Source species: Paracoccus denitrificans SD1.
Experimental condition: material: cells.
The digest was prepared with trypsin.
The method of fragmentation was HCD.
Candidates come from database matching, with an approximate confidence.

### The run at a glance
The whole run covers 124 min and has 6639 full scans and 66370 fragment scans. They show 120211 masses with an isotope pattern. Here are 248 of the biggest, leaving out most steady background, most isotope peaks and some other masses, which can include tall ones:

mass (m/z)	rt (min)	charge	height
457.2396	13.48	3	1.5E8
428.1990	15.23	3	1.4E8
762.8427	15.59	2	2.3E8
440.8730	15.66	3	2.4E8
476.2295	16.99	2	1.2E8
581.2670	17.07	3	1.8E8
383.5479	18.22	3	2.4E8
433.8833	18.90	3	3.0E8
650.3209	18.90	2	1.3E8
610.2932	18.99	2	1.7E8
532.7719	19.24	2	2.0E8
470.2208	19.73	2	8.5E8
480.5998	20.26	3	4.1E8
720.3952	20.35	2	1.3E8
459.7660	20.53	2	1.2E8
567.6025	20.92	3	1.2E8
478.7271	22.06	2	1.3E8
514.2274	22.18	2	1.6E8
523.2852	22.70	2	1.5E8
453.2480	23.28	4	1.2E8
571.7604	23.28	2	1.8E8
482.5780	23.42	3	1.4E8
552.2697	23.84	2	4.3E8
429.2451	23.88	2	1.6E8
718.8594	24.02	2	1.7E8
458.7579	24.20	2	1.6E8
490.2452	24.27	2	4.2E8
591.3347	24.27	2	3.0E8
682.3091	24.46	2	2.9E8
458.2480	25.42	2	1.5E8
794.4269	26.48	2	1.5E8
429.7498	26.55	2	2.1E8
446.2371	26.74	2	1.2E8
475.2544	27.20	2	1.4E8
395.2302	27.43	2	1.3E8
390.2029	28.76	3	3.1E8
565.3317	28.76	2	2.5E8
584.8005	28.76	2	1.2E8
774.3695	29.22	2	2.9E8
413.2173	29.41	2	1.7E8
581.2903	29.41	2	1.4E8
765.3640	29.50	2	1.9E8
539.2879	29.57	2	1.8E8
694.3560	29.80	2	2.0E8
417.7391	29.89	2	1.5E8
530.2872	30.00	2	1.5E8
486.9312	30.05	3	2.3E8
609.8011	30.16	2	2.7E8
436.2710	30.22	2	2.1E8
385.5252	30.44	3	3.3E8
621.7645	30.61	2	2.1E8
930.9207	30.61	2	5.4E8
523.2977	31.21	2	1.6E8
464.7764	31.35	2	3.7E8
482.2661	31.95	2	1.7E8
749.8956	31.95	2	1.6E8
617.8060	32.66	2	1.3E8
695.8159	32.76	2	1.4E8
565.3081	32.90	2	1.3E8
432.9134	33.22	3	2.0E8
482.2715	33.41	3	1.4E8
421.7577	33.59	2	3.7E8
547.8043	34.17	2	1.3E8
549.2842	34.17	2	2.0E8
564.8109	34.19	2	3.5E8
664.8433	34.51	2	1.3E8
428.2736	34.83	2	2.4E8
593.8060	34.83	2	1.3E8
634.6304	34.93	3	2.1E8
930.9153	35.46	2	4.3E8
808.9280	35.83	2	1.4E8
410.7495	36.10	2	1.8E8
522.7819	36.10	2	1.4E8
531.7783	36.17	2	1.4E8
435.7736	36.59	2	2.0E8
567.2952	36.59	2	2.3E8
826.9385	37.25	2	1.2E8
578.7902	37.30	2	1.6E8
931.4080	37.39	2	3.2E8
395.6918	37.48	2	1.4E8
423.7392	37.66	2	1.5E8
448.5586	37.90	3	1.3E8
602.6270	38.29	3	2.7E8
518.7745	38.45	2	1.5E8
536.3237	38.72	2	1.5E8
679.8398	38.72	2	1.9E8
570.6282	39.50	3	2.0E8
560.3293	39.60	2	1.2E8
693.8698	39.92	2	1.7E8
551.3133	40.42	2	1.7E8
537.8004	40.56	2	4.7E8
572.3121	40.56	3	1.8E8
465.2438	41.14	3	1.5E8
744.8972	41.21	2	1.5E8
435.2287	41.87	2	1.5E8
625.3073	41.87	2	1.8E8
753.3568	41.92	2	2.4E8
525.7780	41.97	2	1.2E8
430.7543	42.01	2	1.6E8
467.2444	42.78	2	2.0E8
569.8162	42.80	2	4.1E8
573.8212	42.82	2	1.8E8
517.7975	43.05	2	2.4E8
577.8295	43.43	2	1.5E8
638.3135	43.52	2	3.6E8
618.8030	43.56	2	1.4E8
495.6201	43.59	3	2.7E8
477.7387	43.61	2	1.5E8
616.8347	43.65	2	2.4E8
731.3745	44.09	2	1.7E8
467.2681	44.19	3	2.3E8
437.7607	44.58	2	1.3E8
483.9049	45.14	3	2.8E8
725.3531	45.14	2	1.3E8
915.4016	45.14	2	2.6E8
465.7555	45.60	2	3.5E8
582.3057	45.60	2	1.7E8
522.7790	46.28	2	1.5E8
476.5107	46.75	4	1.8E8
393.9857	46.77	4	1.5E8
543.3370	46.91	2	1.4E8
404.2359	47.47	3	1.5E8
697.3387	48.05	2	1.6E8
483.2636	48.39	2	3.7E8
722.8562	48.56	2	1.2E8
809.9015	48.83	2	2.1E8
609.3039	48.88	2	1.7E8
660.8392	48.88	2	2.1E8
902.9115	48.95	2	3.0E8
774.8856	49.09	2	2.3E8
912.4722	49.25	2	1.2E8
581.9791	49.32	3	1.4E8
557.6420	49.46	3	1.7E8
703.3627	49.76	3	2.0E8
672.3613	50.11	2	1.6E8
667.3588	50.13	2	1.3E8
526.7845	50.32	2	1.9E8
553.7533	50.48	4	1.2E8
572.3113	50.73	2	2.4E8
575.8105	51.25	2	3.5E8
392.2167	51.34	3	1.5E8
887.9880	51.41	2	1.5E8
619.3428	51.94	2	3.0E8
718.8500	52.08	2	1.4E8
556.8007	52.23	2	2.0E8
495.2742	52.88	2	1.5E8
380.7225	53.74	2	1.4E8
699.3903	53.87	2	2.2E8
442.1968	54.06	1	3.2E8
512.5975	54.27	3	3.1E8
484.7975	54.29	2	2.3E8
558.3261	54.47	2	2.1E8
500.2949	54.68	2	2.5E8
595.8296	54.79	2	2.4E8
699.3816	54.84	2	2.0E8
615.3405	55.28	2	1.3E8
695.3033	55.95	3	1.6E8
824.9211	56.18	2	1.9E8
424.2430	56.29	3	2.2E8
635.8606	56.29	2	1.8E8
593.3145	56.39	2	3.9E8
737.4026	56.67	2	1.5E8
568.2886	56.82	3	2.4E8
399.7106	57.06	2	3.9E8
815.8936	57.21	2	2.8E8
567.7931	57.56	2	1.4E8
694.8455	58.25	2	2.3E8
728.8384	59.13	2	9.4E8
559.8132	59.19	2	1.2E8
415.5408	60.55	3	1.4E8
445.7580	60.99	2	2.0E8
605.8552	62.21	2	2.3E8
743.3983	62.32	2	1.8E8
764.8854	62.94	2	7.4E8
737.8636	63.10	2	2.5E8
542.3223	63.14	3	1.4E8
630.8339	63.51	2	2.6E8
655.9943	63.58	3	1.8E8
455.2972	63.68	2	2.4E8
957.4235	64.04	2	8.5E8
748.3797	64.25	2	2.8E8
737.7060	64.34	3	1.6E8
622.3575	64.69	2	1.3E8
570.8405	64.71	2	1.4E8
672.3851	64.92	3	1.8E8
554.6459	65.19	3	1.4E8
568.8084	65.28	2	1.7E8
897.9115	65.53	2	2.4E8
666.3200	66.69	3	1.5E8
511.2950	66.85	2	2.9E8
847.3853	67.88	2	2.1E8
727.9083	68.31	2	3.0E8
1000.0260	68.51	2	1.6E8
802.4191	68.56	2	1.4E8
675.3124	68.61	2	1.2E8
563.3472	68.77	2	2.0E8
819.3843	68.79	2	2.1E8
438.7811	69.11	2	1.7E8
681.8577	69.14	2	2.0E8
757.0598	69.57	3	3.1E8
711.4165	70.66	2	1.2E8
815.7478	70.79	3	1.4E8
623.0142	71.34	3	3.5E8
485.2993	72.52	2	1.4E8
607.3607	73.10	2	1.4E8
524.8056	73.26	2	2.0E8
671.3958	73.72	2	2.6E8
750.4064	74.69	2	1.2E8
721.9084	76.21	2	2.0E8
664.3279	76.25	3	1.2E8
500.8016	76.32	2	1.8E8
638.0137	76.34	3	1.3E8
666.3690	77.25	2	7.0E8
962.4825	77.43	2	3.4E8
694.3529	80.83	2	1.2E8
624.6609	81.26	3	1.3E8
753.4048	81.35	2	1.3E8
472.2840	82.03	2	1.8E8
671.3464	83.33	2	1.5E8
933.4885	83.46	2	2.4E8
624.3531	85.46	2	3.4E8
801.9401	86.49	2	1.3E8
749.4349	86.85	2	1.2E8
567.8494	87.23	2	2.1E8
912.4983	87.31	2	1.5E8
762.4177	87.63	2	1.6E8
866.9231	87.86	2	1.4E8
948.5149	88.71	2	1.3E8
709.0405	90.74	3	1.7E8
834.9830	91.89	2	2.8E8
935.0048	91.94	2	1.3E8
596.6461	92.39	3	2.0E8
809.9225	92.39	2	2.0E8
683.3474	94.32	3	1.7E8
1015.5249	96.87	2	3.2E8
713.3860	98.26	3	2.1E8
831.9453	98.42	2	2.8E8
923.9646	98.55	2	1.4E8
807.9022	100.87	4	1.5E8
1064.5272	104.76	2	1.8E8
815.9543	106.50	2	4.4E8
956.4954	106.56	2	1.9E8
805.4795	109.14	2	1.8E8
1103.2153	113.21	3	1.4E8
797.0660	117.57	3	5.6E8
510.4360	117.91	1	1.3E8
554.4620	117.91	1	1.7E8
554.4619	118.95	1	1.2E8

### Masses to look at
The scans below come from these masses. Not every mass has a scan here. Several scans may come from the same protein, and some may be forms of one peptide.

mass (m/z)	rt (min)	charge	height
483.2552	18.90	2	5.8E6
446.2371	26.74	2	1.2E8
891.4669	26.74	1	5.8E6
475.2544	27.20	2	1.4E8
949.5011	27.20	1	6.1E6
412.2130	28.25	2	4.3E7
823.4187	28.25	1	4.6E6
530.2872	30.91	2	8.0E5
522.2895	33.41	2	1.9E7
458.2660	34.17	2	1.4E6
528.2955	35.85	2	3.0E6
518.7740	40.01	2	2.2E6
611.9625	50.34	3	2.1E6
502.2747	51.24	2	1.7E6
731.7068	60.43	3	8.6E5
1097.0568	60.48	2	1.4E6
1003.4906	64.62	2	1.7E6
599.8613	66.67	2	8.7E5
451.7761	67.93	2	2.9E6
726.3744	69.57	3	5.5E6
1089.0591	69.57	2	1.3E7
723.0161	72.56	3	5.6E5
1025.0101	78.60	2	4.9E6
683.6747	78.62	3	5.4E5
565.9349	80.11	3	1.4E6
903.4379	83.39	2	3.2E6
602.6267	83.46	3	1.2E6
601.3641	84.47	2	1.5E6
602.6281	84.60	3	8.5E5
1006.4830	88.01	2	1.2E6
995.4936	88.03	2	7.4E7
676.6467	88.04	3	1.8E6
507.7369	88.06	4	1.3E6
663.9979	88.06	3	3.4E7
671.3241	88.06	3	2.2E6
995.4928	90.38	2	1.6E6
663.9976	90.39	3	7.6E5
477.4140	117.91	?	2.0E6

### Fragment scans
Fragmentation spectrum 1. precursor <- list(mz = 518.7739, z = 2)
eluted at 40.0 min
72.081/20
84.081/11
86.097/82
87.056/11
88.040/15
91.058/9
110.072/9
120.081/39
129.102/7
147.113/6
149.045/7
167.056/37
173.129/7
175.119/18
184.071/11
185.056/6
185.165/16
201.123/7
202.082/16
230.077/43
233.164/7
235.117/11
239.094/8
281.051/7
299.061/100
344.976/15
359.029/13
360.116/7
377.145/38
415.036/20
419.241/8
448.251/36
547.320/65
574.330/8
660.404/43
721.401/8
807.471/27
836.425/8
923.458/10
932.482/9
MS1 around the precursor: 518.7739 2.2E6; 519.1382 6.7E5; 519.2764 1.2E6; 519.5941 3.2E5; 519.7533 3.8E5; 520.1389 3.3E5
Best candidate: NDFLVTTAR, high
Source protein: Two component transcriptional regulator, winged helix family (Pden_2600, A1B593)
Fragment annotation: immonium L/I (86.097), y5 (547.320), b2 (230.077), y6 (660.404), immonium F (120.081), b3 (377.145), y4 (448.251), y7 (807.471), immonium V (72.081), y1 (175.119), a2 (202.082), immonium D (88.040), a1 (87.056), internal VT-CO (173.129), b3-NH3 (360.116), internal VT (201.123)

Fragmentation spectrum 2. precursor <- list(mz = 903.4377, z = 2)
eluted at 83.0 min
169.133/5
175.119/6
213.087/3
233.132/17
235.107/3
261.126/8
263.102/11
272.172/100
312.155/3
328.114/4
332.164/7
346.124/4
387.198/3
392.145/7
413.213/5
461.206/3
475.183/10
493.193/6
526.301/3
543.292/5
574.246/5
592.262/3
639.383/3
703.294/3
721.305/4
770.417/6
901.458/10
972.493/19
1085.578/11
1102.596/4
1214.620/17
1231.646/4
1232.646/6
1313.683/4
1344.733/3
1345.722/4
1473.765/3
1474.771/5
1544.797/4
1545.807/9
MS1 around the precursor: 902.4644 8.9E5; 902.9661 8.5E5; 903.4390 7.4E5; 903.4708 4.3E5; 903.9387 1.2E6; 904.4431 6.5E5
Best candidate: FDETVEIAMNLGVDPR, high
Source protein: Large ribosomal subunit protein uL1 (rplA, A1B012)
Fragment annotation: y2 (272.172), y9 (972.493), y11 (1214.620), y10 (1085.578), b2 (263.102), y8 (901.458), b4-H2O (475.183), b3 (392.145), y7 (770.417), b4 (493.193), y1 (175.119), b5-H2O (574.246), y5 (543.292), y12 (1313.683), internal DET-H2O (328.114), internal DET (346.124), b6 (721.305), internal VDP (312.155), b6-H2O (703.294), b5 (592.262), y3 (387.198), a2 (235.107), internal DP (213.087)
Probably mixed in: M(ox)IAELEDAYILLHEK (2+), giving b2 (261.126), b3 (332.164), y3 (413.213), b4 (461.206), y4 (526.301), y5 (639.383)

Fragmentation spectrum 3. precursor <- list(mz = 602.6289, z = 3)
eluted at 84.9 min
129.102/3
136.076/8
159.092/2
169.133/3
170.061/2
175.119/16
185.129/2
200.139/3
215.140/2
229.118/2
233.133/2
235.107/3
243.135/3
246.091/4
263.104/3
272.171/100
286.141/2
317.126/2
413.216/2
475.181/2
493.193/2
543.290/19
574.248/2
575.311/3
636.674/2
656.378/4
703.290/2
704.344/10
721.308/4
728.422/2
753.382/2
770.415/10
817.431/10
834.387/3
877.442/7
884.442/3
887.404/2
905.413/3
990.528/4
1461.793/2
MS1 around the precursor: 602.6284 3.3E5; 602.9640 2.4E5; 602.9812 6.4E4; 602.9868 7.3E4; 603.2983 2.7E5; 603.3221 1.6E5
The same neutral mass as scan 2, at another charge, but 2 min later. Shared peaks include that scan's b2, b4, b6, y1, y2, y5 and y7.
Best candidate: FDETVEIAMNLGVDPR, high
Source protein: Large ribosomal subunit protein uL1 (rplA, A1B012)
Fragment annotation: y2 (272.171), y5 (543.290), y1 (175.119), y7 (770.415), internal MN (246.091), y6 (656.378), b6 (721.308), a2 (235.107), b2 (263.104), internal EI (243.135), b7 (834.387), b4-H2O (475.181), internal VE (229.118), y7-NH3 (753.382), internal AMN (317.126), b6-H2O (703.290), internal IA (185.129), b4 (493.193), b8-H2O (887.404), internal EI-CO (215.140), b5-H2O (574.248)

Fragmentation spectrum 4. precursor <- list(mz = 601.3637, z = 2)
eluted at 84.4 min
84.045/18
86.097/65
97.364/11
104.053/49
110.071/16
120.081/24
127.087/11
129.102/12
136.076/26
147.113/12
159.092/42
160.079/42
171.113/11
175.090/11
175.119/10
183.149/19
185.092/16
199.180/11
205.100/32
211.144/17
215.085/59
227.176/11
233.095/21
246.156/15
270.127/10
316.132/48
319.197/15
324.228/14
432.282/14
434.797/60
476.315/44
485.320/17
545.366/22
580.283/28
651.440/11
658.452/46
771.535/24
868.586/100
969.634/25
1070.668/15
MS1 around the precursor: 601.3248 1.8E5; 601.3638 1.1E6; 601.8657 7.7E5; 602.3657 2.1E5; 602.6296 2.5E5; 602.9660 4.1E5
Best candidate: MTTPILLLTAK, high
Source protein: Two component transcriptional regulator, winged helix family (Pden_2600, A1B593)
Fragment annotation: y8 (868.586), immonium L/I (86.097), y8^2 (434.797), b2-H2O (215.085), immonium M (104.053), b3-H2O (316.132), y6 (658.452), y9-H2O^2 (476.315), a2 (205.100), y9 (969.634), y7 (771.535), y5 (545.366), b2 (233.095), internal PI-CO (183.149), y9^2 (485.320), internal PI (211.144), y3 (319.197), y4 (432.282), internal PIL (324.228), y1 (147.113), y1-H2O (129.102), internal IL-CO (199.180), internal IL (227.176), internal PILLLT (651.440)

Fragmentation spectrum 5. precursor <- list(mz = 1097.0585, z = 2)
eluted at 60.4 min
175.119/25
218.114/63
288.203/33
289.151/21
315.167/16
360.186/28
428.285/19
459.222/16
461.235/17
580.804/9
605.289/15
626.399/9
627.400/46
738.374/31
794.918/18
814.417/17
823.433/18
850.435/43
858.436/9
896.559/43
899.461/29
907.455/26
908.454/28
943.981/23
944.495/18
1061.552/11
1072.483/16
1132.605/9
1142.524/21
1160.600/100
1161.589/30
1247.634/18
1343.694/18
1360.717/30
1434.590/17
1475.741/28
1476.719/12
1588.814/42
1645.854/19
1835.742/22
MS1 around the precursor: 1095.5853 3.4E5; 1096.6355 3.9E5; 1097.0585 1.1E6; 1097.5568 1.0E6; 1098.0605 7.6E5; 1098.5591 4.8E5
Best candidate: KVSISSTM(ox)GPGVSLDLGSTAAAQ, high
Source protein: Large ribosomal subunit protein uL1 (rplA, A1B012)
Fragment annotation: b12 (1160.600), y2 (218.114), b8 (850.435), b16 (1588.814), b15^2 (738.374), b14 (1360.717), b15 (1475.741), b19-H2O^2 (908.454), y4 (360.186), b9 (907.455), b20-H2O^2 (943.981), y3 (289.151), b4 (428.285), b17 (1645.854), y15 (1343.694), b13 (1247.634), b17^2 (823.433), b16^2 (794.918), b17-H2O^2 (814.417), y5 (461.235), internal TAAA (315.167), y7 (605.289), a12 (1132.605), b12^2 (580.804), b18-NH3^2 (858.436)

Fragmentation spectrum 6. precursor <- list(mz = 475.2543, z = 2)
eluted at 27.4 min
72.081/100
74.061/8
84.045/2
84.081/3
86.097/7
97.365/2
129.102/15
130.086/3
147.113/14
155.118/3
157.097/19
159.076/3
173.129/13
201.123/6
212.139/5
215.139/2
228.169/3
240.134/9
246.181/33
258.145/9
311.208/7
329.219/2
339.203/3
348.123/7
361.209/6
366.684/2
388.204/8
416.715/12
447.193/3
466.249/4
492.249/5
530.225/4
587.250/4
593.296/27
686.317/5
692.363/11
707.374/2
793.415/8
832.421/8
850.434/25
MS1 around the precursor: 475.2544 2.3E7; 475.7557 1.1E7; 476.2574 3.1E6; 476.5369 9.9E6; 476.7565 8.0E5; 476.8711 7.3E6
Best candidate: VGTVTMDVK, high
Source protein: Large ribosomal subunit protein uL1 (rplA, A1B012)
Fragment annotation: immonium V (72.081), y2 (246.181), y5 (593.296), y8 (850.434), b2 (157.097), a2 (129.102), y1 (147.113), internal TV-CO (173.129), y8-H2O^2 (416.715), y6 (692.363), b3-H2O (240.134), b3 (258.145), y7 (793.415), immonium T (74.061), y8-H2O (832.421), y7-H2O^2 (388.204), internal TMD (348.123), internal TV (201.123), y3 (361.209), y4 (492.249), b7-H2O (686.317), parent-H2O^2 (466.249), b4-H2O (339.203), immonium K-NH3 (84.081), internal VTMD (447.193), y2-H2O (228.169), internal GT (159.076), y1-NH3 (130.086)

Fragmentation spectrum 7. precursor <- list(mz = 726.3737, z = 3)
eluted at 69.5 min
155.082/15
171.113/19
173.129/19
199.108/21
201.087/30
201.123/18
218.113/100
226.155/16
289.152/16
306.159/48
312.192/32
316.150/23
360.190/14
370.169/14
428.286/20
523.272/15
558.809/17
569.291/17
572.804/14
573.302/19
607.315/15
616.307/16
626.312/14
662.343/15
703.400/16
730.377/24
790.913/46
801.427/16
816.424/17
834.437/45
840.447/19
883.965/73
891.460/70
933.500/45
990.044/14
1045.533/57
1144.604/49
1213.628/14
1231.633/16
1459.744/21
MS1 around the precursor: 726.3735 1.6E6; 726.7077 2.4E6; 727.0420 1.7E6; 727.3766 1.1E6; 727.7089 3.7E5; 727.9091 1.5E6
Relative to scan 5, this peptide measures about 16.00 Da lighter. The peaks in common include scan 5's b4, y2, y3 and y4. Shifted by that mass, divided by the ion's charge: scan 5's b8 to 834.437, b9 to 891.460, b12 to 1144.604, b12^2 to 572.804, b13 to 1231.633.
Best candidate: KVSISSTMGPGVSLDLGSTAAAQ, high
Source protein: Large ribosomal subunit protein uL1 (rplA, A1B012)
Fragment annotation: y2 (218.113), b9 (891.460), b11 (1045.533), b12 (1144.604), b8 (834.437), y2-NH3 (201.087), b15^2 (730.377), internal SLD (316.150), b15 (1459.744), b4 (428.286), internal LG (171.113), internal SI-CO (173.129), b12^2 13C (573.302), internal SI (201.123), internal PGVSLD (569.291), b8-H2O (816.424), b13 (1231.633), b7 (703.400), y3 (289.152), b11^2 (523.272), internal GP (155.082), b13-H2O^2 (607.315), b12^2 (572.804), y4 (360.190), b13-H2O (1213.628)

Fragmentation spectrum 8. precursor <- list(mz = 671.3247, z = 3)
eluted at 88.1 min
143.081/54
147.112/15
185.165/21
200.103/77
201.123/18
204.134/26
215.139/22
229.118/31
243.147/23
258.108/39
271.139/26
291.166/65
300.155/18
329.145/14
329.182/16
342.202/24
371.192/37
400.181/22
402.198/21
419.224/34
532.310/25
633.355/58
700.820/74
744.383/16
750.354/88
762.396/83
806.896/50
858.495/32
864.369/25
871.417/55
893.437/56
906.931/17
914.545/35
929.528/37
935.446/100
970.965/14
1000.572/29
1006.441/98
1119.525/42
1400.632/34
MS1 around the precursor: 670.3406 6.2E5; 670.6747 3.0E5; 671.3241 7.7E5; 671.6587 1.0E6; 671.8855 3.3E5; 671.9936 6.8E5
Best candidate: AAGAEIVGAEDLMETIQSGK and a sodium ion in place of a proton (+21.982 Da), position not fixed by the fragments, fairly high
Source protein: Large ribosomal subunit protein uL1 (rplA, A1B012)
Fragment annotation: y18^2 (935.446), b11 (1006.441), y14^2 (750.354), y7 (762.396), b3 (200.103), y13^2 (700.820), y3 (291.166), y6 (633.355), y8 (893.437), y16^2 (871.417), b2 (143.081), y15^2 (806.896), b12 (1119.525), internal GAE (258.108), internal GAEI (371.192), y4 (419.224), y13 (1400.632), y2 (204.134), b4 (271.139), y5 (532.310), internal EIV (342.202), a4 (243.147), b5 (400.181), internal TI (215.139), y4-NH3 (402.198), y17^2 (906.931), y7-H2O (744.383), internal IQS (329.182), y1 (147.112), internal AGAE (329.145), y19^2 (970.965)

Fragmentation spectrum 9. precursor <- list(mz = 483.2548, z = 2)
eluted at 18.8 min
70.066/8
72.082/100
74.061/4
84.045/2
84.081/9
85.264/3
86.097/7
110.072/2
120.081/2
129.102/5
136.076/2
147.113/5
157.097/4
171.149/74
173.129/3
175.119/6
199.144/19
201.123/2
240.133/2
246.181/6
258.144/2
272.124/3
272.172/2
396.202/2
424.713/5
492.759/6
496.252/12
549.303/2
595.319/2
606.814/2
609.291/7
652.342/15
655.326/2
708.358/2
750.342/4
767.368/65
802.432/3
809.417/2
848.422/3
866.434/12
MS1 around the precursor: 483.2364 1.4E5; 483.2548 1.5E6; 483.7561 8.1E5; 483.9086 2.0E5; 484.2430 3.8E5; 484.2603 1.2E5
Relative to scan 6, this peptide measures about 16.00 Da heavier. Recurring here: that scan's b2, b3, y1 and y2. Moved by the same mass: scan 6's y5 to 609.291, y6 to 708.358, y8 to 866.434.
Best candidate: VGTVTM(ox)DVK, fairly high
Source protein: Large ribosomal subunit protein uL1 (rplA, A1B012)
Fragment annotation: immonium V (72.082), y8 (866.434), immonium K-NH3 (84.081), y5 (609.291), y2 (246.181), y8-H2O^2 (424.713), a2 (129.102), y1 (147.113), immonium T (74.061), b2 (157.097), y8-H2O (848.422), y8-CH4SO (802.432), y6 (708.358), b3 (258.144), y7-H2O^2 (396.202), b3-H2O (240.133)

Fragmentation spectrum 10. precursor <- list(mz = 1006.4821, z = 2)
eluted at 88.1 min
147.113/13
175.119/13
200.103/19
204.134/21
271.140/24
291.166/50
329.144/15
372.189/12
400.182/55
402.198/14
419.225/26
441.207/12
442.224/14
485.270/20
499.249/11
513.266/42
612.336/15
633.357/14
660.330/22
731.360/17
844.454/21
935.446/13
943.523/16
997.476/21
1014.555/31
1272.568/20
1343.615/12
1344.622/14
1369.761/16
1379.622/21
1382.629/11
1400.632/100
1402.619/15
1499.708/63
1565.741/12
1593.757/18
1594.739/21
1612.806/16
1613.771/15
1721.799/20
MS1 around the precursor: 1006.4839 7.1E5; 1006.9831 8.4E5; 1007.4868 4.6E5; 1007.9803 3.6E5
The same neutral mass as scan 8, at another charge and at about the same time. A modification may sit on another residue here, which would move the fragments between the two sites. The peaks in common include that scan's b5, y1, y2, y3, y4, y6, y13 and y18^2.
Best candidate: AAGAEIVGAEDLMETIQSGK and a sodium ion in place of a proton (+21.982 Da), position not fixed by the fragments, fairly high
Source protein: Large ribosomal subunit protein uL1 (rplA, A1B012)
Fragment annotation: y13 (1400.632), y14 (1499.708), b5 (400.182), y3 (291.166), b6 (513.266), y4 (419.225), b4 (271.140), parent-H2O^2 (997.476), b14 (1379.622), y2 (204.134), a6 (485.270), y11 (1272.568), b17 (1721.799), b3 (200.103), b16 (1593.757), internal AGAE (329.144), b7 (612.336), y6 (633.357), y12 13C (1344.622), y4-NH3 (402.198), y18^2 (935.446), y1 (147.113), y12 (1343.615), a5 (372.189), a16 (1565.741), y13-H2O (1382.629)

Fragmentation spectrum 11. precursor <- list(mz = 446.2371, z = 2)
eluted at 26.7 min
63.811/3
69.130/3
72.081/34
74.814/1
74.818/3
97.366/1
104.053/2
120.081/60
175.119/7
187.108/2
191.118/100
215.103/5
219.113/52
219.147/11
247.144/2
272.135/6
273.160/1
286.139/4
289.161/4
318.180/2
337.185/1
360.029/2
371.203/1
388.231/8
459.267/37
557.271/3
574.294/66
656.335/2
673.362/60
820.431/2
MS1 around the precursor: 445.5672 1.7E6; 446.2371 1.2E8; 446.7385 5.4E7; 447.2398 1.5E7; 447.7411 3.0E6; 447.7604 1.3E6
Best candidate: AFVDAVNR, high
Source protein: Large ribosomal subunit protein uL1 (rplA, A1B012)
Fragment annotation: a2 (191.118), y5 (574.294), immonium F (120.081), y6 (673.362), b2 (219.113), y4 (459.267), immonium V (72.081), y3 (388.231), y1 (175.119), y2-NH3 (272.135), internal VD (215.103), y2 (289.161), internal VDA (286.139), y5-NH3 (557.271), internal FV (247.144), internal VD-CO (187.108), b3 (318.180), y6-NH3 (656.335), y7 (820.431), y3-NH3 (371.203), y6^2 (337.185)

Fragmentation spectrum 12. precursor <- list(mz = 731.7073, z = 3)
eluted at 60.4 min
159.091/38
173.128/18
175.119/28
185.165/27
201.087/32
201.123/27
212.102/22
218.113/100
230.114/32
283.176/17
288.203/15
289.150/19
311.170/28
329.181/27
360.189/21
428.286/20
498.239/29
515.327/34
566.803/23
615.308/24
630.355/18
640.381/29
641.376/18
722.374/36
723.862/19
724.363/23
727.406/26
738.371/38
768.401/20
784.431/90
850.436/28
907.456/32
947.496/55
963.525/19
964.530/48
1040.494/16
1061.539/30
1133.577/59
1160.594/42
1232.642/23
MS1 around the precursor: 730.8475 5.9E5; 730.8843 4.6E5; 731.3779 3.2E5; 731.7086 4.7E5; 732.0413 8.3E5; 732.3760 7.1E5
Same neutral mass as scan 5, in a different charge state and at about the same time. Recurring here: scan 5's b4, b8, b9, b12, b15^2, y2, y3 and y4.
Best candidate: KVSISSTM(ox)GPGVSLDLGSTAAAQ, fairly high
Source protein: Large ribosomal subunit protein uL1 (rplA, A1B012)
Fragment annotation: y2 (218.113), b12 (1160.594), b15^2 (738.371), b5 (515.327), b9 (907.456), y2-NH3 (201.087), b11 (1061.539), b8 (850.436), internal GPGV (311.170), b13-H2O^2 (615.308), internal GPG (212.102), y4 (360.189), b4 (428.286), y3 (289.150)

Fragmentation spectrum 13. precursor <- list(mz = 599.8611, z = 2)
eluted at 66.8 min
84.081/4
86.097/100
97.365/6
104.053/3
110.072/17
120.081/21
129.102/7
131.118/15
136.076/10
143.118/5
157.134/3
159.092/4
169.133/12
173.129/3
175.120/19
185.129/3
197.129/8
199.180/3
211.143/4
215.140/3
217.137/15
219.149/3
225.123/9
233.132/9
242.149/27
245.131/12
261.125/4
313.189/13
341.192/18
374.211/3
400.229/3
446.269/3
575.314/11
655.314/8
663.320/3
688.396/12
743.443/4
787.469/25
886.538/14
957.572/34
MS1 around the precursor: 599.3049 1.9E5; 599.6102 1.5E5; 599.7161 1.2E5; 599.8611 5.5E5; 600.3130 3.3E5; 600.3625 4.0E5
Best candidate: LQAVVLAESLR, high
Source protein: 3-hydroxyacyl-CoA dehydrogenase, NAD-binding protein (Pden_3577, A1B801)
Fragment annotation: immonium L/I (86.097), y9 (957.572), b2 (242.149), y7 (787.469), y1 (175.120), y8 (886.538), b3 (313.189), y6 (688.396), y5 (575.314), b2-NH3 (225.123), internal LA (185.129), internal LA-CO (157.134)

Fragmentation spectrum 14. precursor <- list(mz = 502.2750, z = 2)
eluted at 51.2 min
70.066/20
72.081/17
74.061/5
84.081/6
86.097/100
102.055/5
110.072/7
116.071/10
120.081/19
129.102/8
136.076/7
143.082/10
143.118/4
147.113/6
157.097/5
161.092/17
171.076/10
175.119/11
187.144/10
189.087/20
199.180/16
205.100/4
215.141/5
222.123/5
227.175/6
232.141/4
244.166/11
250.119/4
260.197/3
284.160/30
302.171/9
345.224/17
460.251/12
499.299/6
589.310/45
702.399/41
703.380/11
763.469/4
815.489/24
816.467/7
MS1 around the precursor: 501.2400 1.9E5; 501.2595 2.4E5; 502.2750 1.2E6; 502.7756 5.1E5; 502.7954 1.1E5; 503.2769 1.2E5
Best candidate: STLIEDLGR, high
Source protein: Two component transcriptional regulator, winged helix family (Pden_2600, A1B593)
Fragment annotation: immonium L/I (86.097), b3-H2O (284.160), b2 (189.087), y3 (345.224), a2 (161.092), internal LI-CO (199.180), y4 (460.251), y1 (175.119), b2-H2O (171.076), internal TL-CO (187.144), b3 (302.171), internal LI (227.175), internal TL (215.141), immonium T (74.061), immonium E (102.055), y2 (232.141)

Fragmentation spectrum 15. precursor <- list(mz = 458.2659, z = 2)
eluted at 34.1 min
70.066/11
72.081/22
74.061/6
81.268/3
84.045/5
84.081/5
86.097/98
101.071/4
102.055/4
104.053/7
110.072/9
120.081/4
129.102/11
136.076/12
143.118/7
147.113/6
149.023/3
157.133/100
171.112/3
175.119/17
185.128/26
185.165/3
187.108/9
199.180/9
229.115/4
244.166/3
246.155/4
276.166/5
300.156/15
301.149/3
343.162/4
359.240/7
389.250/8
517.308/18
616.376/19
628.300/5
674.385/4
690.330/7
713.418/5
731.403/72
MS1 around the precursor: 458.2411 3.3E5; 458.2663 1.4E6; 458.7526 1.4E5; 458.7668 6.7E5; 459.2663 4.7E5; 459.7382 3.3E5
Best candidate: AIDVQITR, high
Source protein: Two component transcriptional regulator, winged helix family (Pden_2600, A1B593)
Fragment annotation: a2 (157.133), immonium L/I (86.097), y6 (731.403), b2 (185.128), immonium V (72.081), y5 (616.376), y4 (517.308), y1 (175.119), b3 (300.156), y3 (389.250), immonium T (74.061), y2 (276.166), immonium Q-NH3 (84.045), internal DVQ (343.162), immonium Q (101.071)

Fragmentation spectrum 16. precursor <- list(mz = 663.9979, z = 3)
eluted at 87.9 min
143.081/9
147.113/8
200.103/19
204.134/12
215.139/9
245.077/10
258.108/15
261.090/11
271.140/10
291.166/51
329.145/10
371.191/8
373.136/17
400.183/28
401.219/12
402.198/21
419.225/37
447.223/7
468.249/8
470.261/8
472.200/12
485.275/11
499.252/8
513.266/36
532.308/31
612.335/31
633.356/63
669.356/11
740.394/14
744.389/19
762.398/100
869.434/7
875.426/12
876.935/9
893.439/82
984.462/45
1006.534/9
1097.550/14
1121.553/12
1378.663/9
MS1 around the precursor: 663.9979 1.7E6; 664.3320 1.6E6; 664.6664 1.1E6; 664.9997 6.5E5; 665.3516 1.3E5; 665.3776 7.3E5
Compared with scan 10, this peptide measures about 21.98 Da lighter. The peaks in common include that scan's b5, b6, b7, y1, y2, y3, y4 and y6. Moved by the same mass: that scan's y13 to 1378.663.
Best candidate: AAGAEIVGAEDLMETIQSGK, high
Source protein: Large ribosomal subunit protein uL1 (rplA, A1B012)
Fragment annotation: y7 (762.398), y8 (893.439), y6 (633.356), y3 (291.166), b11 (984.462), y4 (419.225), b6 (513.266), b7 (612.335), y5 (532.308), b5 (400.183), y4-NH3 (402.198), y7-H2O (744.389), b3 (200.103), internal GAED (373.136), internal GAE (258.108), b9 (740.394), b12 (1097.550), y10 (1121.553), y8-H2O (875.426), y2 (204.134), b8 (669.356), internal ME (261.090), a6 (485.275), internal AGAE (329.145), internal ED (245.077), b4 (271.140), internal TI (215.139), b2 (143.081), y13 (1378.663), internal GAEI (371.191), y1 (147.113), y8^2 (447.223), b10 (869.434)

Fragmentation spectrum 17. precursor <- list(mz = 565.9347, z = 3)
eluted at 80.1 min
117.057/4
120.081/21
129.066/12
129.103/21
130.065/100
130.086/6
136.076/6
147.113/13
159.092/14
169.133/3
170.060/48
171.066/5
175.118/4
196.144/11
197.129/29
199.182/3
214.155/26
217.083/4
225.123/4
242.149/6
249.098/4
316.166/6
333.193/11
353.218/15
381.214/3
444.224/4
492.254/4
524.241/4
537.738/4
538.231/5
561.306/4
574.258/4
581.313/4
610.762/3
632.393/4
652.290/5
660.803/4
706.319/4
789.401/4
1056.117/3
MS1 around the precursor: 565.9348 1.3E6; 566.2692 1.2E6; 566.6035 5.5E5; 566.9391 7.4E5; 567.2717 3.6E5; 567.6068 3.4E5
Best candidate: no reliable match

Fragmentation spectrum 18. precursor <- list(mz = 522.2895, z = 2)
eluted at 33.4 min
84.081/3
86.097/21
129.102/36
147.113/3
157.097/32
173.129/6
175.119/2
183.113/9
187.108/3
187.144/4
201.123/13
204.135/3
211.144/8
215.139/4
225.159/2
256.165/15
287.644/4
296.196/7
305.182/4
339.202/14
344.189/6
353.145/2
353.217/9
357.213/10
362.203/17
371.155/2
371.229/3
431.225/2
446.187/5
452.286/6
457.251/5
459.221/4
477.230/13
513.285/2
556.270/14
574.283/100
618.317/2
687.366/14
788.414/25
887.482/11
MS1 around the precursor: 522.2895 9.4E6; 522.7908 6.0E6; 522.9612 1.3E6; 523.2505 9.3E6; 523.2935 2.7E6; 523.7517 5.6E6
Best candidate: GVVTLPN(deam)GTGK, high
Source protein: Large ribosomal subunit protein uL1 (rplA, A1B012)
Fragment annotation: y6 (574.283), a2 (129.102), b2 (157.097), y8 (788.414), immonium L/I (86.097), y4 (362.203), b3 (256.165), b4-H2O (339.202), y7 (687.366), y6-H2O (556.270), y5 (477.230), internal VT (201.123), y9 (887.482), b4 (357.213), internal VT-H2O (183.113), internal LP (211.144), b5-H2O (452.286), internal VT-CO (173.129), y7^2 (344.189), y6^2 (287.644), internal TL (215.139), y5-H2O (459.221), internal TL-CO (187.144), y3 (305.182), y2 (204.135), immonium K-NH3 (84.081), y2-NH3 (187.108), y1 (147.113), internal PN(deam)GT (371.155), parent-H2O^2 (513.285)

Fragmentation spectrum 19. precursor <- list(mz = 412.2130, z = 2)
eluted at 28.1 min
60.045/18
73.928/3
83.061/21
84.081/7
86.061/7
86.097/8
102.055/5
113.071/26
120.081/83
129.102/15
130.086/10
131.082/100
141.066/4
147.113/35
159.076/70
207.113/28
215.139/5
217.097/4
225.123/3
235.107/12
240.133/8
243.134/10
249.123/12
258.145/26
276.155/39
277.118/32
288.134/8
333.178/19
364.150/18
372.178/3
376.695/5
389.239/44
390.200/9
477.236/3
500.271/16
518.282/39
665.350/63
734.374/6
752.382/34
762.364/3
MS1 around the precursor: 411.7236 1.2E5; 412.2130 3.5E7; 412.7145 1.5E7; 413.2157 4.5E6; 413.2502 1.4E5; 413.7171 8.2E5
Best candidate: ASFEIEK, high
Source protein: Large ribosomal subunit protein uL1 (rplA, A1B012)
Fragment annotation: a2 (131.082), immonium F (120.081), b2 (159.076), y5 (665.350), y3 (389.239), y4 (518.282), y2 (276.155), y1 (147.113), y6 (752.382), internal FE (277.118), internal SF-CO (207.113), y2-H2O (258.145), y5^2 (333.178), immonium S (60.045), internal SFE (364.150), y4-H2O (500.271), y1-H2O (129.102), internal FE-CO (249.123), internal SF (235.107), internal EI (243.134), y1-NH3 (130.086), internal FEI (390.200), b3-H2O (288.134), immonium L/I (86.097), immonium K-NH3 (84.081), y6-H2O (734.374), y6^2 (376.695), internal EI-CO (215.139), immonium E (102.055), b2-H2O (141.066), internal SF-H2O (217.097), internal SFEI (477.236), internal EI-H2O (225.123), internal EIE (372.178)

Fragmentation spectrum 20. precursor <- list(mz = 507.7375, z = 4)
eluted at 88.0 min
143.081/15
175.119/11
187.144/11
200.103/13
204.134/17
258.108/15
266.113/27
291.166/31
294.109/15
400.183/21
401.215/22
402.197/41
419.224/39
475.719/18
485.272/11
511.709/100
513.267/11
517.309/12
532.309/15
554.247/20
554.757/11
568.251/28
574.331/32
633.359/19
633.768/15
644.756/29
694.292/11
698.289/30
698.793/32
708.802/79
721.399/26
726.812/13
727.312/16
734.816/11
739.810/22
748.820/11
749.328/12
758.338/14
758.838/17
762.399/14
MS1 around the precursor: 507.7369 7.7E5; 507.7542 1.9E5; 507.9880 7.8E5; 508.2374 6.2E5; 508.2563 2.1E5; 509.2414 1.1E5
Against scan 16, this peptide measures about 37.95 Da heavier. Shared peaks include scan 16's b5, b6, y2, y3, y4, y5, y6 and y7.
Best candidate: AAGAEIVGAEDLMETIQSGK, carrying a calcium ion in place of two protons (+37.947 Da) at an undetermined site, fairly high
Source protein: Large ribosomal subunit protein uL1 (rplA, A1B012)
Fragment annotation: y13^2 (708.802), y4-NH3 (402.197), y4 (419.224), y3 (291.166), y4-H2O (401.215), b5 (400.183), y6 (633.359), y14^2 13C (758.838), y2 (204.134), b2 (143.081), y5 (532.309), internal GAE (258.108), y7 (762.399), y14^2 (758.338), b3 (200.103), y14-H2O^2 (749.328), a6 (485.272), b6 (513.267)

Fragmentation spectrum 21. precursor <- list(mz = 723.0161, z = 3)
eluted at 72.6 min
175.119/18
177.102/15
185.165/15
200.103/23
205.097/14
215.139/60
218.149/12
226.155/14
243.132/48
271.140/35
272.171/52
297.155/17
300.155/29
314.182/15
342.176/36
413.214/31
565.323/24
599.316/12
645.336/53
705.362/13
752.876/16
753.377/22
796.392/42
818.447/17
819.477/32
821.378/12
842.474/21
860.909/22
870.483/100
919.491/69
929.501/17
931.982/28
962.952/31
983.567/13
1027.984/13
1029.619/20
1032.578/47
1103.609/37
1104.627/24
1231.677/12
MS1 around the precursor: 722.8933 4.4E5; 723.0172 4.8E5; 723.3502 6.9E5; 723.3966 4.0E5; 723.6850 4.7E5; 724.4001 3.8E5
Best candidate: IEGFESGADDYLPKPFEPR, high
Source protein: Two component transcriptional regulator, winged helix family (Pden_2600, A1B593)
Fragment annotation: y7 (870.483), a2 (215.139), y5 (645.336), y2 (272.171), b2 (243.132), y14^2 (796.392), y17^2 (962.952), b3 (300.155), y15^2 (860.909), y13^2 13C (753.377), y1 (175.119), y13^2 (752.876), internal GF-CO (177.102), internal GF (205.097), internal PK (226.155), y8 (983.567), internal PKPFE (599.316)

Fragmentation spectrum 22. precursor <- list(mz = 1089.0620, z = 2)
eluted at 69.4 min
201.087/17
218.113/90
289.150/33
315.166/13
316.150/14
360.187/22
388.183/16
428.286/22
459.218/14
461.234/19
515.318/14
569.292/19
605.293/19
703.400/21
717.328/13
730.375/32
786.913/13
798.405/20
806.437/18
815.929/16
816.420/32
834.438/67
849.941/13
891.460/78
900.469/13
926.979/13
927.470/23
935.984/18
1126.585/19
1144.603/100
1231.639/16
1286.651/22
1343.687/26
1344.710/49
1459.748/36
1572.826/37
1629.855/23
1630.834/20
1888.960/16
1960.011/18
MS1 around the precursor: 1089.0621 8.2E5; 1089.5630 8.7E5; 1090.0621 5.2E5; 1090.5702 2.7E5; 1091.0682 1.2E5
The same neutral mass as scan 7, in a different charge state and at about the same time. The peaks in common include that scan's b9, b12, b13, b15, b15^2, y2, y3 and y4.
Best candidate: KVSISSTMGPGVSLDLGSTAAAQ, high
Source protein: Large ribosomal subunit protein uL1 (rplA, A1B012)
Fragment annotation: b12 (1144.603), y2 (218.113), b9 (891.460), b8 (834.438), b14 (1344.710), b16 (1572.826), b15 (1459.748), y3 (289.150), b15^2 (730.375), b8-H2O (816.420), y15 (1343.687), b17 (1629.855), y14 (1286.651), b4 (428.286), y4 (360.187), b7 (703.400), y5 (461.234), b12-H2O (1126.585), internal PGVSLD (569.292), y7 (605.293), b17-H2O^2 (806.437), b21 (1960.011), b20-H2O^2 (935.984), y2-NH3 (201.087), b13 (1231.639), b20 (1888.960), internal SLD (316.150), b5 (515.318), b16^2 (786.913), b19-H2O^2 (900.469), internal TAAA (315.166), b18-H2O^2 (849.941)

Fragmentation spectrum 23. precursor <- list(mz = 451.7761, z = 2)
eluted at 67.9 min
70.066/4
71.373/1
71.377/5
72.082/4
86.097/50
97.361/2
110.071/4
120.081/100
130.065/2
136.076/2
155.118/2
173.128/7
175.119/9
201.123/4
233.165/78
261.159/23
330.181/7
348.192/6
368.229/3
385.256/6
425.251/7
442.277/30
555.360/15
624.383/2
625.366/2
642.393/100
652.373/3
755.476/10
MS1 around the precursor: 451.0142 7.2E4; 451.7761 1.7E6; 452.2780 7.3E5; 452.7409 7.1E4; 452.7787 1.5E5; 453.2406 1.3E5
Best candidate: FLSLGPLR, high
Source protein: Two component transcriptional regulator, winged helix family (Pden_2600, A1B593)
Fragment annotation: immonium F (120.081), y6 (642.393), a2 (233.165), immonium L/I (86.097), y4 (442.277), b2 (261.159), y5 (555.360), y7 (755.476), y1 (175.119), b3-H2O (330.181), internal LS-CO (173.128), y4-NH3 (425.251), b3 (348.192), y3 (385.256), internal LS (201.123), immonium P (70.066), y3-NH3 (368.229), y6-H2O (624.383), y6-NH3 (625.366)

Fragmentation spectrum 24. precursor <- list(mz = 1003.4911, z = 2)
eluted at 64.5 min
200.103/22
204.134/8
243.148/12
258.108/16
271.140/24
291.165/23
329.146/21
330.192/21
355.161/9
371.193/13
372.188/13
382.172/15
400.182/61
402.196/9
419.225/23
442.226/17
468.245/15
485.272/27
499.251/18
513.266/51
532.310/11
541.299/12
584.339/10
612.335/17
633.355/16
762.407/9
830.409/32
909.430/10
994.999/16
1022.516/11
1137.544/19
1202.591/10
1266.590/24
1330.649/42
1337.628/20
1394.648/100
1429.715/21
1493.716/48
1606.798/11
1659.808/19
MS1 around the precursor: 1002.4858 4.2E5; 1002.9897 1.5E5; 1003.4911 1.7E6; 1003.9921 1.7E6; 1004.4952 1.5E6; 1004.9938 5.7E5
Compared with scan 16, the neutral mass is about 16.00 Da heavier. The peaks in common include that scan's b5, b6, b7, y2, y3, y4, y5 and y6. Shifted by that mass: that scan's y8 to 909.430, y10 to 1137.544, y13 to 1394.648.
Best candidate: AAGAEIVGAEDLM(ox)ETIQSGK, high
Source protein: Large ribosomal subunit protein uL1 (rplA, A1B012)
Fragment annotation: y13 (1394.648), b5 (400.182), b6 (513.266), y14 (1493.716), y13-CH4SO (1330.649), a6 (485.272), y11 (1266.590), b4 (271.140), y3 (291.165), y4 (419.225), b3 (200.103), internal AGAE (329.146), y14-CH4SO (1429.715), y12 (1337.628), y10 (1137.544), b7 (612.335), internal GAE (258.108), y6 (633.355), b5-H2O (382.172), a5 (372.188), internal GAEI (371.193), y15 (1606.798), y5 (532.310), y9 (1022.516), y11-CH4SO (1202.591), y8 (909.430), a7 (584.339), y4-NH3 (402.196), y2 (204.134)

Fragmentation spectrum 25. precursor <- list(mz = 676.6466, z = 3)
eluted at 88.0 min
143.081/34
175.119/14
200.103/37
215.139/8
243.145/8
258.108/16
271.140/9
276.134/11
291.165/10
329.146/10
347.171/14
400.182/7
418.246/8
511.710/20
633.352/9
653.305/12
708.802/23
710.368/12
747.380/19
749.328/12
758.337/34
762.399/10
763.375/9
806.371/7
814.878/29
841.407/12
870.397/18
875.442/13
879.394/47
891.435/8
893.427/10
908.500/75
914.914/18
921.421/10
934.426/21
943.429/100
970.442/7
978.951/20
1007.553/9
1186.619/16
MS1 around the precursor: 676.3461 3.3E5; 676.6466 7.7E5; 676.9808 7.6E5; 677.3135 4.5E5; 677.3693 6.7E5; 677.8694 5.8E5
Same neutral mass as scan 20, at another charge and at about the same time. A modification may sit on another residue here, which would move the fragments between the two sites. Recurring here: that scan's b2, b3, b5, y3, y6, y7, y13^2 and y14^2.
Best candidate: AAGAEIVGAEDLMETIQSGK + a calcium ion in place of two protons (+37.947 Da) (site open), fairly high
Source protein: Large ribosomal subunit protein uL1 (rplA, A1B012)
Fragment annotation: y18^2 (943.429), y16^2 (879.394), b3 (200.103), y14^2 (758.337), b2 (143.081), y15^2 (814.878), y13^2 (708.802), y18-H2O^2 (934.426), y19^2 (978.951), y17^2 (914.914), y16-H2O^2 (870.397), internal GAE (258.108), y14-H2O^2 (749.328), y7 (762.399), internal AGAE (329.146), y3 (291.165), y6 (633.352), b4 (271.140), a4 (243.145), internal TI (215.139), y15-NH3^2 (806.371), y19-NH3^2 (970.442), b5 (400.182)

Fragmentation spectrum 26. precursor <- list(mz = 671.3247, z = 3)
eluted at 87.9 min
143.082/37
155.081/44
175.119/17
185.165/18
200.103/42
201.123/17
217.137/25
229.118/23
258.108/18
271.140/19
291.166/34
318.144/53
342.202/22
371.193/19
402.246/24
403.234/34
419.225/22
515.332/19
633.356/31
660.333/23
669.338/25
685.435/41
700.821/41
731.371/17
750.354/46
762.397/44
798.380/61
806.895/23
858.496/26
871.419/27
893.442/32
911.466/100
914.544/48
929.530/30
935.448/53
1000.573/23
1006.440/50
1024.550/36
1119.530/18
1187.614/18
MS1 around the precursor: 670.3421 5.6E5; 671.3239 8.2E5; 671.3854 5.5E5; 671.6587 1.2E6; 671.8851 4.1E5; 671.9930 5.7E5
Same precursor as scan 8 and at about the same time. Shared peaks include that scan's y6, y7, y8, y13^2, y14^2, y15^2, y16^2 and y18^2.
Best candidate: AAGAEIVGAEDLMETIQSGK with a sodium ion in place of a proton (+21.982 Da); the site is not settled, fairly high
Source protein: Large ribosomal subunit protein uL1 (rplA, A1B012)
Fragment annotation: y15-NH3^2 (798.380), y18^2 (935.448), b11 (1006.440), y14^2 (750.354), y7 (762.397), b3 (200.103), y13^2 (700.821), b2 (143.082), y3 (291.166), y8 (893.442), y6 (633.356), y16^2 (871.419), y15^2 (806.895), internal EIV (342.202), y4 (419.225), internal GAEI (371.193), b4 (271.140), internal GAE (258.108), b12 (1119.530)

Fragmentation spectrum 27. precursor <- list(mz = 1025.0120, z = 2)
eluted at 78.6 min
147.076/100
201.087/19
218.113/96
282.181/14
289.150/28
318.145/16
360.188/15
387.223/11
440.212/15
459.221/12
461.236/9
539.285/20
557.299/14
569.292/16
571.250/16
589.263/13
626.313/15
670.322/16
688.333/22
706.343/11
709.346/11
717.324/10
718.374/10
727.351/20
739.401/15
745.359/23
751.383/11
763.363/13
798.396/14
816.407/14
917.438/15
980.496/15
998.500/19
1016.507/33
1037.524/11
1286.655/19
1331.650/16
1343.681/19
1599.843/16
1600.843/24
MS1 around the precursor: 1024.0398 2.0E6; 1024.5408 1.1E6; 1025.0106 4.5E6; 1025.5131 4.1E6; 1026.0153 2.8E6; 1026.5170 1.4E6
Against scan 7, this peptide measures about 128.09 Da lighter. Recurring here: scan 7's y2, y3 and y4. Shifted by that mass: scan 7's b8 to 706.343 (b7 here), b9 to 763.363 (b8 here), b11 to 917.438 (b10 here), b12 to 1016.507 (b11 here), b15 to 1331.650 (b14 here).
Best candidate: VSISSTMGPGVSLDLGSTAAAQ, high
Source protein: Large ribosomal subunit protein uL1 (rplA, A1B012)
Fragment annotation: y1 (147.076), y2 (218.113), b11 (1016.507), y3 (289.150), b8-H2O (745.359), b7-H2O (688.333), y15 (1343.681), y14 (1286.655), b11-H2O (998.500), y2-NH3 (201.087), internal PGVSLD (569.292), b14 (1331.650), y4 (360.188), b10 (917.438), b3-H2O (282.181), b8 (763.363), b4 (387.223), b7 (706.343), y8 (718.374), y5 (461.236)

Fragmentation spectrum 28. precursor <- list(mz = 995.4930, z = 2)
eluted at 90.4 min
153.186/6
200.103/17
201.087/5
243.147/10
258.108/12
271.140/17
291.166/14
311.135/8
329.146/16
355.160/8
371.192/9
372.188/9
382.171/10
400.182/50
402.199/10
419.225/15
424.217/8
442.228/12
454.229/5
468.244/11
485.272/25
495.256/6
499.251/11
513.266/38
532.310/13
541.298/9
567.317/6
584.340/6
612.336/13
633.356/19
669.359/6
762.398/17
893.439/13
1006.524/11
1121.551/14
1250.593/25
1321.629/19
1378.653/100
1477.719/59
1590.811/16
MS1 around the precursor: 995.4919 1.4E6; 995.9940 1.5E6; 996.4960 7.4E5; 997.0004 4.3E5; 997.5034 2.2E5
Same neutral mass as scan 16, at another charge, but 2 min later. The peaks in common include that scan's y3, y4, y5, y6, y7, y8, y10 and y13.
Best candidate: AAGAEIVGAEDLMETIQSGK, high
Source protein: Large ribosomal subunit protein uL1 (rplA, A1B012)
Fragment annotation: y13 (1378.653), y14 (1477.719), b5 (400.182), b6 (513.266), y11 (1250.593), a6 (485.272), y12 (1321.629), y6 (633.356), y7 (762.398), b3 (200.103), b4 (271.140), internal AGAE (329.146), y15 (1590.811), y4 (419.225), y10 (1121.551), y3 (291.166), b7 (612.336), y5 (532.310), y8 (893.439), internal GAE (258.108), y9 (1006.524), b5-H2O (382.171), y4-NH3 (402.199), a4 (243.147), a5 (372.188), internal GAEI (371.192), b6-H2O (495.256), b8 (669.359), a7 (584.340), internal AE (201.087)

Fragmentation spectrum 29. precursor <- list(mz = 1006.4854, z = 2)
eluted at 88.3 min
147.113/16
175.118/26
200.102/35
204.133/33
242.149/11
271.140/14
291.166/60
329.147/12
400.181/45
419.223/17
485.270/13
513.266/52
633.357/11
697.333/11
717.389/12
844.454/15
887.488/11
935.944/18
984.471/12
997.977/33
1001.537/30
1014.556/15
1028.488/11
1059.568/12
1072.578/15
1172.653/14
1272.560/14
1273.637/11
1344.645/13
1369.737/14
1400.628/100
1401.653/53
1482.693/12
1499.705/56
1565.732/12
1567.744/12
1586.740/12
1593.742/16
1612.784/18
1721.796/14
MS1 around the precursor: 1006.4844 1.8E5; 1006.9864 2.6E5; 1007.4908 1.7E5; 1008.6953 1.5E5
Same neutral mass as scan 8, at another charge and at about the same time. A modification may sit on another residue here, which would move the fragments between the two sites. The peaks in common include that scan's b4, b5, y1, y2, y3, y4, y6 and y13.
Best candidate: AAGAEIVGAEDLMETIQSGK with a sodium ion in place of a proton (+21.982 Da); the site is not settled, fairly high
Source protein: Large ribosomal subunit protein uL1 (rplA, A1B012)
Fragment annotation: y13 (1400.628), y3 (291.166), y14 (1499.705), b6 (513.266), b5 (400.181), b3 (200.102), y2 (204.133), parent-NH3^2 (997.977), y15 (1612.784), y4 (419.223), b16 (1593.742), y1 (147.113), b17 (1721.796), y11 (1272.560), b4 (271.140), a6 (485.270), internal AGAE (329.147), b11 (984.471), y6 (633.357), internal IQ (242.149)

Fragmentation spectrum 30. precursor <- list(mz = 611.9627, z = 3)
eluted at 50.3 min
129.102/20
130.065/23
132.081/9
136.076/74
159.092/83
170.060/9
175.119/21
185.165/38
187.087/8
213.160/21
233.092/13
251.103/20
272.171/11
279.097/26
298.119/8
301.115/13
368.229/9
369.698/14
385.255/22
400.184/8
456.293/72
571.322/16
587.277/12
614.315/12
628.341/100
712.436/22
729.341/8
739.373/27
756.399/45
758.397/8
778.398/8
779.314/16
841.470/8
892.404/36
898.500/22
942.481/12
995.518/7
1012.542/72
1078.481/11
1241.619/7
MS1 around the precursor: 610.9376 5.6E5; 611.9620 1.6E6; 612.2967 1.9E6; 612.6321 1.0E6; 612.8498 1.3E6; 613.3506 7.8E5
Best candidate: YDADKGELWQGDAPLR, high
Source protein: Two component transcriptional regulator, winged helix family (Pden_2600, A1B593)
Fragment annotation: y6 (628.341), immonium W (159.092), immonium Y (136.076), y4 (456.293), y7 (756.399), b8 (892.404), y7-NH3 (739.373), b2 (279.097), y3 (385.255), y1 (175.119), a2 (251.103), y5 (571.322), b7 (779.314), y7-H2O^2 (369.698), internal QGD (301.115), y8 (942.481), b9 (1078.481), y3-NH3 (368.229), y14^2 (778.398), y11 (1241.619)

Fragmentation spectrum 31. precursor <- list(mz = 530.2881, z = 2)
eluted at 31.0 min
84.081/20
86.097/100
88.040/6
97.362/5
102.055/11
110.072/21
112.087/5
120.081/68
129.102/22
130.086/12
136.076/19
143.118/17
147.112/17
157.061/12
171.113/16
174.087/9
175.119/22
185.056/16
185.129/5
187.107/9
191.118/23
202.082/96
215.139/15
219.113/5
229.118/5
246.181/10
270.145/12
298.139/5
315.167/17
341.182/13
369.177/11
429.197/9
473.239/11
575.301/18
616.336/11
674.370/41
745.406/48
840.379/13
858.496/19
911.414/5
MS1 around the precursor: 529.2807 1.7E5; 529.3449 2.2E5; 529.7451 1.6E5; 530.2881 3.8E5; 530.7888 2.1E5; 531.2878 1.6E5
Best candidate: SNLAVEEAVK, high
Source protein: Large ribosomal subunit protein uL1 (rplA, A1B012)
Fragment annotation: immonium L/I (86.097), b2 (202.082), y7 (745.406), y6 (674.370), y1-H2O (129.102), immonium K-NH3 (84.081), y8 (858.496), y5 (575.301), b3 (315.167), internal AV-CO (143.118), y1 (147.112), b2-NH3 (185.056), internal AV (171.113), y1-NH3 (130.086), b4-NH3 (369.177), immonium E (102.055), y2 (246.181), internal AVEE (429.197), a2 (174.087), internal LA (185.129), internal VE (229.118), b3-NH3 (298.139)

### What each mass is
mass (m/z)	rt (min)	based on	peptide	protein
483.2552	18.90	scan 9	VGTVTM(ox)DVK	rplA
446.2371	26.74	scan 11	AFVDAVNR	rplA
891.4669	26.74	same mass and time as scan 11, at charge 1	AFVDAVNR	rplA
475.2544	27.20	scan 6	VGTVTMDVK	rplA
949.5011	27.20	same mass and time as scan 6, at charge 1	VGTVTMDVK	rplA
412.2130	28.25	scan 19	ASFEIEK	rplA
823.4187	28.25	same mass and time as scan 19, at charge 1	ASFEIEK	rplA
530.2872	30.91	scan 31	SNLAVEEAVK	rplA
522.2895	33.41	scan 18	GVVTLPN(deam)GTGK	rplA
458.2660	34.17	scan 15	AIDVQITR	Two component transcriptional regulator, winged helix family (A1B593)
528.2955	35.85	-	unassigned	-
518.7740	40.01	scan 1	NDFLVTTAR	Two component transcriptional regulator, winged helix family (A1B593)
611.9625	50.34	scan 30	YDADKGELWQGDAPLR	Two component transcriptional regulator, winged helix family (A1B593)
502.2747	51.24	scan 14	STLIEDLGR	Two component transcriptional regulator, winged helix family (A1B593)
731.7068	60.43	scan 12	KVSISSTM(ox)GPGVSLDLGSTAAAQ	rplA
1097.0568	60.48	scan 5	KVSISSTM(ox)GPGVSLDLGSTAAAQ	rplA
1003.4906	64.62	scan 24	AAGAEIVGAEDLM(ox)ETIQSGK	rplA
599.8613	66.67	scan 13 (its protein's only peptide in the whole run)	LQAVVLAESLR	3-hydroxyacyl-CoA dehydrogenase, NAD-binding protein (A1B801) (rests on one peptide)
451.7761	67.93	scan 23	FLSLGPLR	Two component transcriptional regulator, winged helix family (A1B593)
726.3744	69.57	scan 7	KVSISSTMGPGVSLDLGSTAAAQ	rplA
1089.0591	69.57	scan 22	KVSISSTMGPGVSLDLGSTAAAQ	rplA
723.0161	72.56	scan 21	IEGFESGADDYLPKPFEPR	Two component transcriptional regulator, winged helix family (A1B593)
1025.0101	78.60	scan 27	VSISSTMGPGVSLDLGSTAAAQ	rplA
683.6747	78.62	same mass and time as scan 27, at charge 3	VSISSTMGPGVSLDLGSTAAAQ	rplA
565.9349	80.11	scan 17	unassigned	-
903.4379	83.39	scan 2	FDETVEIAMNLGVDPR	rplA
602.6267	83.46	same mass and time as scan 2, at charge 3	FDETVEIAMNLGVDPR	rplA
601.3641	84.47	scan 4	MTTPILLLTAK	Two component transcriptional regulator, winged helix family (A1B593)
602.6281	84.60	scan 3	FDETVEIAMNLGVDPR	rplA
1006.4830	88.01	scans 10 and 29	AAGAEIVGAEDLMETIQSGK, carrying a sodium ion in place of a proton (+21.982 Da) at an undetermined site	rplA
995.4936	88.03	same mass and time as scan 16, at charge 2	AAGAEIVGAEDLMETIQSGK	rplA
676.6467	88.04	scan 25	AAGAEIVGAEDLMETIQSGK + a calcium ion in place of two protons (+37.947 Da) (site open)	rplA
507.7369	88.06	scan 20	AAGAEIVGAEDLMETIQSGK plus a calcium ion in place of two protons (+37.947 Da), site not determined	rplA
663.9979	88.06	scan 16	AAGAEIVGAEDLMETIQSGK	rplA
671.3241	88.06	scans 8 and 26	AAGAEIVGAEDLMETIQSGK and a sodium ion in place of a proton (+21.982 Da), position not fixed by the fragments	rplA
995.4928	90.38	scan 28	AAGAEIVGAEDLMETIQSGK	rplA
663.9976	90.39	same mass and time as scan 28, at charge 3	AAGAEIVGAEDLMETIQSGK	rplA
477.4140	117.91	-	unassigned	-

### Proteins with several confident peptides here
- Scans 1, 4, 14, 15, 21, 23 and 30: 7 peptides of Two component transcriptional regulator, winged helix family (Pden_2600, A1B593). These scans cover residues 32-40, 79-89, 96-114, 137-160, 183-191 and 204-211 of its 239 residues.
- Scans 2, 3, 5, 6, 7, 8, 9, 10, 11, 12, 16, 18, 19, 20, 22, 24, 25, 26, 27, 28, 29 and 31: 9 peptides of Large ribosomal subunit protein uL1 (rplA, A1B012). These scans cover residues 19-28, 38-53, 61-71, 89-108, 142-150, 178-184, 191-198 and 211-233 of its 233 residues.